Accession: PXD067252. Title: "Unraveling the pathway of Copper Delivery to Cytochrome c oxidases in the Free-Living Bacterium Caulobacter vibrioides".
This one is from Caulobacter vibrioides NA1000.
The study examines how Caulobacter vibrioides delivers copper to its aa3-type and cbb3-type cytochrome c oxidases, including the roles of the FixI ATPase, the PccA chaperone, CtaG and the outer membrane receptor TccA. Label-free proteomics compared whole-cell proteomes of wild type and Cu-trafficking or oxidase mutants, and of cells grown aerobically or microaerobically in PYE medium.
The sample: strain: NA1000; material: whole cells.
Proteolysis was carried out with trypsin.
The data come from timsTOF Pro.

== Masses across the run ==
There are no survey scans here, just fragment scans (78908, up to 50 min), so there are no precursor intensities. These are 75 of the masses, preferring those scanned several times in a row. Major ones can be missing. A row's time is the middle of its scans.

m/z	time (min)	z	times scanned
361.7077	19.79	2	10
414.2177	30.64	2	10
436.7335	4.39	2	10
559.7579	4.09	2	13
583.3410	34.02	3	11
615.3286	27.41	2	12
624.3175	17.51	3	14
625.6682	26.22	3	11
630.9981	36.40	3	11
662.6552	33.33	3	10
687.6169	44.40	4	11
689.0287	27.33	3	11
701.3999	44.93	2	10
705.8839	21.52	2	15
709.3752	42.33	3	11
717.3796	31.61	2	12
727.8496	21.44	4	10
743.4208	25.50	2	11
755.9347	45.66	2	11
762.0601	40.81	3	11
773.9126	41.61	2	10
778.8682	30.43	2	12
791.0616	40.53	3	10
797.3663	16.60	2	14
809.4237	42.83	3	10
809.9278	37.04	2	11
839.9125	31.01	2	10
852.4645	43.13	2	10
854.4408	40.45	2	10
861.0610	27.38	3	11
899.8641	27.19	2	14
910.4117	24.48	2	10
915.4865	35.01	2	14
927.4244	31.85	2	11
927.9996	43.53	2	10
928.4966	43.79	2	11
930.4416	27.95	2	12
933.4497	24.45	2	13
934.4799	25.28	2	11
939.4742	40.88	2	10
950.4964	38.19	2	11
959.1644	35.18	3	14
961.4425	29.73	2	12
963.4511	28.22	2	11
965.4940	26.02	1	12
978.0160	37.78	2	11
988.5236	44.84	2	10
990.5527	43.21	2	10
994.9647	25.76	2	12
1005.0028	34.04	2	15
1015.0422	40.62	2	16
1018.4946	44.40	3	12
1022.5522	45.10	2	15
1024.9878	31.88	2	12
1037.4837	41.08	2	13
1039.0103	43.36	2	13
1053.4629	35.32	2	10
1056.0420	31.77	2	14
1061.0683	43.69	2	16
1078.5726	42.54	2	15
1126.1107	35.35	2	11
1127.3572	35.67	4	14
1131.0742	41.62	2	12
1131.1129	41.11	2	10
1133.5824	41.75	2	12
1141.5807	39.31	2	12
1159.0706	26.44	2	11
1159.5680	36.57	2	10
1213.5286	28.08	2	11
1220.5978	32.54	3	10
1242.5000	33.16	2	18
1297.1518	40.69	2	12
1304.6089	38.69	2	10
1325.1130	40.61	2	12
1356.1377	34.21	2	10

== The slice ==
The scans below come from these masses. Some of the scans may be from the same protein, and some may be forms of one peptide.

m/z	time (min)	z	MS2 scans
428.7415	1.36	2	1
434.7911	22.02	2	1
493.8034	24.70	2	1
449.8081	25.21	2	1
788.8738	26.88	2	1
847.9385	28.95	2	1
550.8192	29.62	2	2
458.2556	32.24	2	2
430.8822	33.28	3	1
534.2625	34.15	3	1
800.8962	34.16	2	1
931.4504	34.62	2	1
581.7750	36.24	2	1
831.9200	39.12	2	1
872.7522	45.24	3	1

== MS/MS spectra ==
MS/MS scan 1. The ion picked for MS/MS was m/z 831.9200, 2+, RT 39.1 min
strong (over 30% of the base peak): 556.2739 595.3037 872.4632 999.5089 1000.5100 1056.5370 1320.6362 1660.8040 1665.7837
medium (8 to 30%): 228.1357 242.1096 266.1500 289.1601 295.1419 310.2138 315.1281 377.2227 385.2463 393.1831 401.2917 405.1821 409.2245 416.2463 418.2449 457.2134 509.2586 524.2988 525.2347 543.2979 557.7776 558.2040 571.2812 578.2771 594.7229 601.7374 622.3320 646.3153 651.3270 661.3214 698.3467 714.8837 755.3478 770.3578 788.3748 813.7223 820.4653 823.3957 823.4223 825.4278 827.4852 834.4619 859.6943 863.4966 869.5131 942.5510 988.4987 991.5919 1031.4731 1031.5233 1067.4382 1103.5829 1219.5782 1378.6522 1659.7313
Possible identities:
1. LASATYGGAYLWYAR (confidence 0.90)
Protein: Vegetatible incompatibility protein HET-E-1 (CCNA_00326, A0A0H3C517)
Assignments:
409.2245 → y3
578.2771 → y4-NH3
595.3037 → y4
646.3153 → b7-H2O
823.3957 → prec-NH3++
999.5089 → y8
1000.5100 → y8 isotope
1056.5370 → y9
1219.5782 → y10
1320.6362 → y11

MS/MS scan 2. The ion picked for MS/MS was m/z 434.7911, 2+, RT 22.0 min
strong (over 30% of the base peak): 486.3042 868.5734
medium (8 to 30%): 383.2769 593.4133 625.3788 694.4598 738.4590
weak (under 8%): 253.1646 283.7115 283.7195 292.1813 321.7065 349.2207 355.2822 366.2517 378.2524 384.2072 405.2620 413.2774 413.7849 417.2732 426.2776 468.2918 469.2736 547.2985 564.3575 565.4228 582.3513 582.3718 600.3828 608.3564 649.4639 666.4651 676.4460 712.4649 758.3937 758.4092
Possible identities:
1. LLRPLTR (confidence 0.95)
Protein: Thiamine-monophosphate kinase (thiL, Q9A8J2)
Assignments:
321.7065 → y5++
355.2822 → a3
366.2517 → b3-NH3
378.2524 → y6++
383.2769 → b3
426.2776 → prec-NH3++
468.2918 → y4-H2O
469.2736 → y4-NH3
486.3042 → y4
565.4228 → a5
593.4133 → b5
625.3788 → y5-NH3
666.4651 → a6
676.4460 → b6-H2O
694.4598 → b6
738.4590 → y6-NH3
868.5734 → prec

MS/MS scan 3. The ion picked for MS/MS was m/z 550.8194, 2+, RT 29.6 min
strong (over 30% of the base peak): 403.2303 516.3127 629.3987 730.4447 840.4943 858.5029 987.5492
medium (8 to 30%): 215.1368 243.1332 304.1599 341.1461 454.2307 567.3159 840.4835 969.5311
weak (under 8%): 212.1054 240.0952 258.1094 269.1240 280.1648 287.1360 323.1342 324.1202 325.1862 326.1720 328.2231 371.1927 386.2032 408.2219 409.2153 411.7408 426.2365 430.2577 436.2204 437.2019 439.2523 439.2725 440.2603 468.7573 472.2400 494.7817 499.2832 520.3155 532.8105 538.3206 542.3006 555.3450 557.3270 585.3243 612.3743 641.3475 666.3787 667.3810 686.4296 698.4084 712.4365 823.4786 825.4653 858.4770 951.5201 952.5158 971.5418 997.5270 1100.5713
Possible identities:
1. IEQTILVER (confidence 0.99)
Protein: GTPase Era (era, B8H630)
Assignments:
215.1368 → a2
243.1332 → b2
258.1094 → int. EQ
287.1360 → y2-NH3
304.1599 → y2
328.2231 → int. TIL
371.1927 → b3
386.2032 → y3-NH3
403.2303 → y3
454.2307 → b4-H2O
472.2400 → b4
499.2832 → y4-NH3
516.3127 → y4
542.3006 → prec-NH3++
557.3270 → a5
567.3159 → b5-H2O
585.3243 → b5
612.3743 → y5-NH3
629.3987 → y5
698.4084 → b6
712.4365 → y6-H2O
730.4447 → y6
840.4943 → y7-H2O
858.5029 → y7
969.5311 → y8-H2O
987.5492 → y8

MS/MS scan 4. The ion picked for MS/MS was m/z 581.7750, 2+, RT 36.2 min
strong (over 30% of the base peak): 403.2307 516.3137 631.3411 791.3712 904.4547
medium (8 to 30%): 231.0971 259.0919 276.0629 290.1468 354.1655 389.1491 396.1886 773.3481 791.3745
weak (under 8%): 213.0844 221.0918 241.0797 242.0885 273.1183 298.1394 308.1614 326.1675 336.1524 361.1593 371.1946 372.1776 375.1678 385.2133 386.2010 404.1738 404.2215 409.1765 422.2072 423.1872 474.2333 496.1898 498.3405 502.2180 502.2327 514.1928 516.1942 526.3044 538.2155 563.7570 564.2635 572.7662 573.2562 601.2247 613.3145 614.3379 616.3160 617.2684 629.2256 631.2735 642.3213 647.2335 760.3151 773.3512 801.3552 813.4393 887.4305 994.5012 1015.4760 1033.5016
Possible identities:
1. EELC(cam)DILDR (confidence 0.99)
Protein: GTPase Era (era, B8H630)
Assignments:
231.0971 → a2
241.0797 → b2-H2O
259.0919 → b2
273.1183 → y2-NH3
276.0629 → int. C(cam)D
290.1468 → y2
354.1655 → b3-H2O
372.1776 → b3
386.2010 → y3-NH3
389.1491 → int. LC(cam)D
396.1886 → y6++
403.2307 → y3
502.2327 → int. LC(cam)DI
514.1928 → b4-H2O
516.3137 → y4
572.7662 → prec-H2O++
573.2562 → prec-NH3++
629.2256 → b5-H2O
631.3411 → y5
647.2335 → b5
760.3151 → b6
791.3712 → y6
887.4305 → y7-NH3
904.4547 → y7
1033.5016 → y8

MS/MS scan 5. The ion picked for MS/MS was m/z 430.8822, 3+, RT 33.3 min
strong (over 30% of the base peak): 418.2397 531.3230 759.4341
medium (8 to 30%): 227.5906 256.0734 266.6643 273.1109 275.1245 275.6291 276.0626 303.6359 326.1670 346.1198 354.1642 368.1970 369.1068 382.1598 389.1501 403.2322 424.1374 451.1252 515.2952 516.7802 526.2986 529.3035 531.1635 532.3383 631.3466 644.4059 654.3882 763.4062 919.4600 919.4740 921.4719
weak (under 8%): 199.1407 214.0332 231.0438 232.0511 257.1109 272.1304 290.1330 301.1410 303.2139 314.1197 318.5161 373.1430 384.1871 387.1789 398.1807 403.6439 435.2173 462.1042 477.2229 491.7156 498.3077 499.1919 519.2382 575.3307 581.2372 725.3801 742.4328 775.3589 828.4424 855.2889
Against scan 4, the neutral mass is about 128.09 Da heavier. Moved by the same mass: that scan's y2 to 418.2397 (y3 here), y3 to 531.3230 (y4 here), y4 to 644.4059 (y5 here), y5 to 759.4341 (y6 here), y6 to 919.4600 (y7 here).
Possible identities:
1. EELC(cam)DILDRK (confidence 0.99)
Protein: GTPase Era (era, B8H630)
Assignments:
303.2139 → y2
354.1642 → b3-H2O
389.1501 → int. LC(cam)D
418.2397 → y3
516.7802 → y8++
531.3230 → y4
644.4059 → y5
759.4341 → y6
919.4600 → y7

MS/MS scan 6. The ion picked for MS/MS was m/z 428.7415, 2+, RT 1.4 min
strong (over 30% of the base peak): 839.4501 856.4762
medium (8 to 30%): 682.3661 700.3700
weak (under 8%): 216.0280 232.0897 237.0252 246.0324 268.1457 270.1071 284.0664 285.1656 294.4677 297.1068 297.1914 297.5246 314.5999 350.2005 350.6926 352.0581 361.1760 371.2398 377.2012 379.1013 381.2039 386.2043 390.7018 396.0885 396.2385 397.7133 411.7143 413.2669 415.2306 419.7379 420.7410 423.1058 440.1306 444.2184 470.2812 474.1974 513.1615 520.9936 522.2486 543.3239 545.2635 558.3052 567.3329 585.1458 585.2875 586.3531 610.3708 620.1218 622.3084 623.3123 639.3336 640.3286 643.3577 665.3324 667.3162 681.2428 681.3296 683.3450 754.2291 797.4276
Possible identities:
1. RGAKPGDR (confidence 0.99)
Protein: Thiamine-monophosphate kinase (thiL, Q9A8J2)
Assignments:
268.1457 → b3-NH3
285.1656 → b3
350.6926 → y7++
396.2385 → b4-NH3
413.2669 → b4
419.7379 → prec-H2O++
444.2184 → y4
567.3329 → b6
643.3577 → y6
665.3324 → b7-NH3
682.3661 → b7
683.3450 → y7-NH3
700.3700 → y7
856.4762 → prec

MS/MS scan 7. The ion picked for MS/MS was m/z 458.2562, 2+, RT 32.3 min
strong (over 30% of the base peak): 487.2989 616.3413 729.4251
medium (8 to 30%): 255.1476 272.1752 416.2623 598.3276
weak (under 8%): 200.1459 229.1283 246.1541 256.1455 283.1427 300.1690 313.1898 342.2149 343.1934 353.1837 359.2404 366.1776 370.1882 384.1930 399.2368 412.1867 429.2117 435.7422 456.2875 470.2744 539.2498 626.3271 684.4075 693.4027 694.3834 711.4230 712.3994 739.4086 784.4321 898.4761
Possible identities:
1. WLEAGLAR (confidence 0.99)
Protein: Glutathione S-transferase (CCNA_01376, A0A0H3C976)
Assignments:
229.1283 → y2-NH3
246.1541 → y2
272.1752 → a2
300.1690 → b2
313.1898 → int. AGLA
342.2149 → y3-NH3
359.2404 → y3
399.2368 → y4-NH3
416.2623 → y4
429.2117 → b3
470.2744 → y5-NH3
487.2989 → y5
598.3276 → y6-H2O
616.3413 → y6
712.3994 → y7-NH3
729.4251 → y7

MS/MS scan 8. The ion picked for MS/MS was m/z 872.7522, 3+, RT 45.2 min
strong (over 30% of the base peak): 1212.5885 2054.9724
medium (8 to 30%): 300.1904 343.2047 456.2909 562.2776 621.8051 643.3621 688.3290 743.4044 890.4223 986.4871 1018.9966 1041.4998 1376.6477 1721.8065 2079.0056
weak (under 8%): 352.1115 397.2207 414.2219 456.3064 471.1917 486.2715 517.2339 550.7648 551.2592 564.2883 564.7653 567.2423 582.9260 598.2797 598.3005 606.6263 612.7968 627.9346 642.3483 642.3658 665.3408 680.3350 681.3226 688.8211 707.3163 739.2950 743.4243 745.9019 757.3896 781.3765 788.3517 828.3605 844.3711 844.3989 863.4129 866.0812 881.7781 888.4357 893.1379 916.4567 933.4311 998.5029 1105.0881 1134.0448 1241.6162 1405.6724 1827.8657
Possible identities:
1. LVSMMPEGPWLYPEDQTADLPAR (confidence 0.90)
Protein: GTPase Era (era, B8H630)
Assignments:
300.1904 → b3
343.2047 → y3
397.2207 → int. PWL
456.2909 → y4
562.2776 → b5
598.2797 → y11-NH3++
642.3483 → y6
680.3350 → int. PEGPWL
688.3290 → y12++
743.4044 → y7
986.4871 → y9
1018.9966 → y18-H2O++
1212.5885 → y11
1241.6162 → b11
2054.9724 → y18

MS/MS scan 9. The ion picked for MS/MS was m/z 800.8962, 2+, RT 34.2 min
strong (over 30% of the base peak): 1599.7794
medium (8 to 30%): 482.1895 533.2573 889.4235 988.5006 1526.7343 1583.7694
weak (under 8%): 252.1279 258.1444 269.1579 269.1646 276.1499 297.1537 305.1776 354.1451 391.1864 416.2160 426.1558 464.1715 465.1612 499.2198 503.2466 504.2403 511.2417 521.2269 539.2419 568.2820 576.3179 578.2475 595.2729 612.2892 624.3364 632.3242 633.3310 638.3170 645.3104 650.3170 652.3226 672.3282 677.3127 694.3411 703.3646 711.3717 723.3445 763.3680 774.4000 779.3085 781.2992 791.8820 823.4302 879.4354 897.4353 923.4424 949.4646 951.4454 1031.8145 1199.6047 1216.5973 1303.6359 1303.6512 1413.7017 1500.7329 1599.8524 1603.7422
Possible identities:
1. WAGSHIAVEFSPDGK (confidence 0.90)
Protein: Vegetatible incompatibility protein HET-E-1 (CCNA_00326, A0A0H3C517)
Assignments:
416.2160 → y4
503.2466 → y5
511.2417 → a5
521.2269 → b5-H2O
539.2419 → b5
650.3170 → y6
652.3226 → b6
672.3282 → y13++
791.8820 → prec-H2O++
949.4646 → y9
1199.6047 → y11

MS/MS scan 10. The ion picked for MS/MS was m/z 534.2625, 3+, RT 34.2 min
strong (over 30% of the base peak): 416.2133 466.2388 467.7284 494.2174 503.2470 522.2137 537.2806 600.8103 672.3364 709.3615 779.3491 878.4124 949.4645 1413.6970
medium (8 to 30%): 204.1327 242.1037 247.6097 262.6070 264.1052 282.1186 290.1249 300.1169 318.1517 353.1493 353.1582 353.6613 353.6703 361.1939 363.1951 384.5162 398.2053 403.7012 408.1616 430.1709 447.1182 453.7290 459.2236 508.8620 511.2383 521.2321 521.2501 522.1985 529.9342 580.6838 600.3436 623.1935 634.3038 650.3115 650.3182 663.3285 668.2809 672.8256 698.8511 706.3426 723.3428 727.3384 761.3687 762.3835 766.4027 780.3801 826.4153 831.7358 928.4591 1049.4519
Same neutral mass as scan 9, at another charge and at about the same time. Recurring here: that scan's y4, y5, y6, y9 and y13++.
Possible identities:
1. WAGSHIAVEFSPDGK (confidence 0.99)
Protein: Vegetatible incompatibility protein HET-E-1 (CCNA_00326, A0A0H3C517)
Assignments:
204.1327 → y2
282.1186 → int. GSH
300.1169 → int. SPD
353.1582 → int. AGSH
398.2053 → y4-H2O
416.2133 → y4
466.2388 → y9-H2O++
503.2470 → y5
521.2321 → b5-H2O
634.3038 → b6-H2O
650.3115 → y6
663.3285 → y13-H2O++
672.3364 → y13++
698.8511 → y14-H2O++
723.3428 → b7
779.3491 → y7
878.4124 → y8
949.4645 → y9

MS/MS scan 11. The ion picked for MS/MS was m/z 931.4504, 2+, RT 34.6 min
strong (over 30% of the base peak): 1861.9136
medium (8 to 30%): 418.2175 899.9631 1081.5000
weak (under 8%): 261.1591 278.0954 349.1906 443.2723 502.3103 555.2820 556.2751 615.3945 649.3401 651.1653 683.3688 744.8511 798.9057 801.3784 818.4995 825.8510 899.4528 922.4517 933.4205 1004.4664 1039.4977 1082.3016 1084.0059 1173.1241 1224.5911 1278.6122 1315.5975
Possible identities:
1. FLISSM(ox)QENQLHGWR (confidence 0.90)
Protein: Vegetatible incompatibility protein HET-E-1 (CCNA_00326, A0A0H3C517)
Assignments:
261.1591 → b2
418.2175 → y3
443.2723 → b4-H2O
555.2820 → y4
801.3784 → y13++
899.4528 → prec-CH4SO++
922.4517 → prec-H2O++
1039.4977 → y8

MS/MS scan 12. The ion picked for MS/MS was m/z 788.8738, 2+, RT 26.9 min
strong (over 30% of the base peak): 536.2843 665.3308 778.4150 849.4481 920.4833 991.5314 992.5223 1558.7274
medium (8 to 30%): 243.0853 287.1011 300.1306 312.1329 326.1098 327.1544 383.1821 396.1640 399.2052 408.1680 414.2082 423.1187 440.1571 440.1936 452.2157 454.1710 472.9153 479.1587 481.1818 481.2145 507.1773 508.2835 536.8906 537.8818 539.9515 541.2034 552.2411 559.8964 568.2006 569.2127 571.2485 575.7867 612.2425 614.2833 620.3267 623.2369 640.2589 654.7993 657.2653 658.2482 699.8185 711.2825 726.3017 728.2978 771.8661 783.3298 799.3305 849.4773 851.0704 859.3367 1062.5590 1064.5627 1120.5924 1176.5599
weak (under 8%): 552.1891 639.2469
Possible identities:
1. DGGGGGGGAAAAIEPTYR (confidence 0.90)
Protein: ABC transporter ATP-binding protein (CCNA_01985, A0A0H3CAU5)
Assignments:
287.1011 → b4
326.1098 → b5-H2O
440.1571 → b7-H2O
536.2843 → y4
568.2006 → b9-H2O
639.2469 → b10-H2O
657.2653 → b10
665.3308 → y5
728.2978 → b11
778.4150 → y6
799.3305 → b12
849.4481 → y7
920.4833 → y8
991.5314 → y9
1062.5590 → y10

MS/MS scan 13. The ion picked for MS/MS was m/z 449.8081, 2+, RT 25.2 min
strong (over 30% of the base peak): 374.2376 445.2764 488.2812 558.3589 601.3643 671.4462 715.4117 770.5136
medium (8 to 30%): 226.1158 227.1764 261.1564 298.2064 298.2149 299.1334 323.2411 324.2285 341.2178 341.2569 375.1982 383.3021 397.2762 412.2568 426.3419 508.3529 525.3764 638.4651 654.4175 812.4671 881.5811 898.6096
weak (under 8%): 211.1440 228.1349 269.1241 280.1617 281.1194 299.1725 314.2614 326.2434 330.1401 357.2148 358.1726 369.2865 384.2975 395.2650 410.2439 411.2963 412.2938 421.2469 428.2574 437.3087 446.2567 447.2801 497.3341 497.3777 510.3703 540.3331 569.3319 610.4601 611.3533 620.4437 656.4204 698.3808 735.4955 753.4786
Possible identities:
1. KVILALNK (confidence 0.99)
Protein: GTPase Era (era, B8H630)
Assignments:
211.1440 → b2-NH3
227.1764 → int. IL
228.1349 → int. LN
261.1564 → y2
298.2149 → int. ILA
299.1725 → int. ALN
323.2411 → b3-H2O
324.2285 → b3-NH3
326.2434 → int. VIL
341.2569 → b3
357.2148 → y3-NH3
374.2376 → y3
411.2963 → int. ILAL
412.2568 → int. LALN
428.2574 → y4-NH3
437.3087 → b4-NH3
445.2764 → y4
497.3777 → a5
508.3529 → b5-NH3
525.3764 → b5
558.3589 → y5
620.4437 → b6-H2O
638.4651 → b6
654.4175 → y6-NH3
671.4462 → y6
753.4786 → y7-NH3
770.5136 → y7
898.6096 → prec

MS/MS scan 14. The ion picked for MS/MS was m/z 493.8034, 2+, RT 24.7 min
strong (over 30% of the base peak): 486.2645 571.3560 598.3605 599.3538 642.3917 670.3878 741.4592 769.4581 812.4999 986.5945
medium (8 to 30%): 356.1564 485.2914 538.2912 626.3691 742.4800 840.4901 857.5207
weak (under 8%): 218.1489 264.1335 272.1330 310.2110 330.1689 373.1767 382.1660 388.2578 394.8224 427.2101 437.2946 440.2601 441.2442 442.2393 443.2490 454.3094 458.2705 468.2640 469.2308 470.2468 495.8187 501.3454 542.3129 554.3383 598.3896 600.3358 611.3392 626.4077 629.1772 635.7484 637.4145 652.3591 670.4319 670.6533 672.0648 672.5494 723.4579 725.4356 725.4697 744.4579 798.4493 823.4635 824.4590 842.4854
Possible identities:
1. RDTLLAVAK (confidence 0.99)
Protein: GTPase Era (era, B8H630)
Assignments:
218.1489 → y2
272.1330 → b2
356.1564 → b3-NH3
373.1767 → b3
388.2578 → y4
443.2490 → int. DTLL
458.2705 → a4
468.2640 → b4-H2O
485.2914 → prec-NH3++
486.2645 → b4
501.3454 → y5
571.3560 → a5
599.3538 → b5
642.3917 → a6
670.3878 → b6
741.4592 → a7
769.4581 → b7
812.4999 → y8-H2O
823.4635 → b8-NH3
840.4901 → b8
986.5945 → prec

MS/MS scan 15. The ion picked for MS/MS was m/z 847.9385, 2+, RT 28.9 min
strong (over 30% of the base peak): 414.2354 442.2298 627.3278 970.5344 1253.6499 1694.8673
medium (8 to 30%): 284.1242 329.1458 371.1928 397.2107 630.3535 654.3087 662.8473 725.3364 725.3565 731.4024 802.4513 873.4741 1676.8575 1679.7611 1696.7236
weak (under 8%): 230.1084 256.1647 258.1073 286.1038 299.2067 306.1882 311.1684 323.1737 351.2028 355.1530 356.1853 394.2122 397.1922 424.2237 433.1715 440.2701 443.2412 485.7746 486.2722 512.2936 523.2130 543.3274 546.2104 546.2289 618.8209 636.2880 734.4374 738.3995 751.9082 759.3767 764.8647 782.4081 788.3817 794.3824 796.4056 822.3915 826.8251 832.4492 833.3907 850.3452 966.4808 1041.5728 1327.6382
Possible identities:
1. LAADAPDAPAATSSPIAR (confidence 0.99)
Protein: ABC transporter ATP-binding protein (CCNA_01985, A0A0H3CAU5)
Assignments:
256.1647 → b3
258.1073 → int. AAD
284.1242 → int. DAP
329.1458 → int. AADA
371.1928 → b4
414.2354 → a5
424.2237 → b5-H2O
442.2298 → b5
485.7746 → y10++
486.2722 → y10++ isotope
543.3274 → y5
618.8209 → y13-NH3++
627.3278 → y13++
630.3535 → y6
636.2880 → b7-H2O
654.3087 → b7
662.8473 → y14++
725.3565 → b8
731.4024 → y7
802.4513 → y8
822.3915 → b9
873.4741 → y9
970.5344 → y10
1041.5728 → y11
1253.6499 → y13
1694.8673 → prec

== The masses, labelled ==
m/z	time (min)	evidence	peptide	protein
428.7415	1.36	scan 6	RGAKPGDR	thiL
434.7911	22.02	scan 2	LLRPLTR	thiL
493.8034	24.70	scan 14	RDTLLAVAK	era
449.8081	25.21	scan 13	KVILALNK	era
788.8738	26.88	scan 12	DGGGGGGGAAAAIEPTYR	ABC transporter ATP-binding protein (A0A0H3CAU5)
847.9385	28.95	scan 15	LAADAPDAPAATSSPIAR	ABC transporter ATP-binding protein (A0A0H3CAU5)
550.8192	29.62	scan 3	IEQTILVER	era
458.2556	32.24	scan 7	WLEAGLAR	Glutathione S-transferase (A0A0H3C976)
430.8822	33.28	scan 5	EELC(cam)DILDRK	era
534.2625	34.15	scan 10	WAGSHIAVEFSPDGK	Vegetatible incompatibility protein HET-E-1 (A0A0H3C517)
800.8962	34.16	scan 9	WAGSHIAVEFSPDGK	Vegetatible incompatibility protein HET-E-1 (A0A0H3C517)
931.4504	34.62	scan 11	FLISSM(ox)QENQLHGWR	Vegetatible incompatibility protein HET-E-1 (A0A0H3C517)
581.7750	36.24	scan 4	EELC(cam)DILDR	era
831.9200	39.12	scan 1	LASATYGGAYLWYAR	Vegetatible incompatibility protein HET-E-1 (A0A0H3C517)
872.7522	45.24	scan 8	LVSMMPEGPWLYPEDQTADLPAR	era

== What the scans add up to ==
- Scans 1, 9, 10 and 11: 3 peptides of Vegetatible incompatibility protein HET-E-1 (CCNA_00326, A0A0H3C517). These scans cover residues 147-161 and 172-201 of its 343 residues.
- Scans 2 and 6: 2 peptides of Thiamine-monophosphate kinase (thiL, Q9A8J2). These scans cover residues 41-47 and 178-185 of its 352 residues.
- Scans 3, 4, 5, 8, 13 and 14: 6 peptides of GTPase Era (era, B8H630). These scans cover residues 134-141, 147-155, 184-206, 246-254 and 278-287 of its 316 residues.
- Scans 12 and 15: 2 peptides of ABC transporter ATP-binding protein (CCNA_01985, A0A0H3CAU5). These scans cover residues 274-291 and 490-507 of its 589 residues.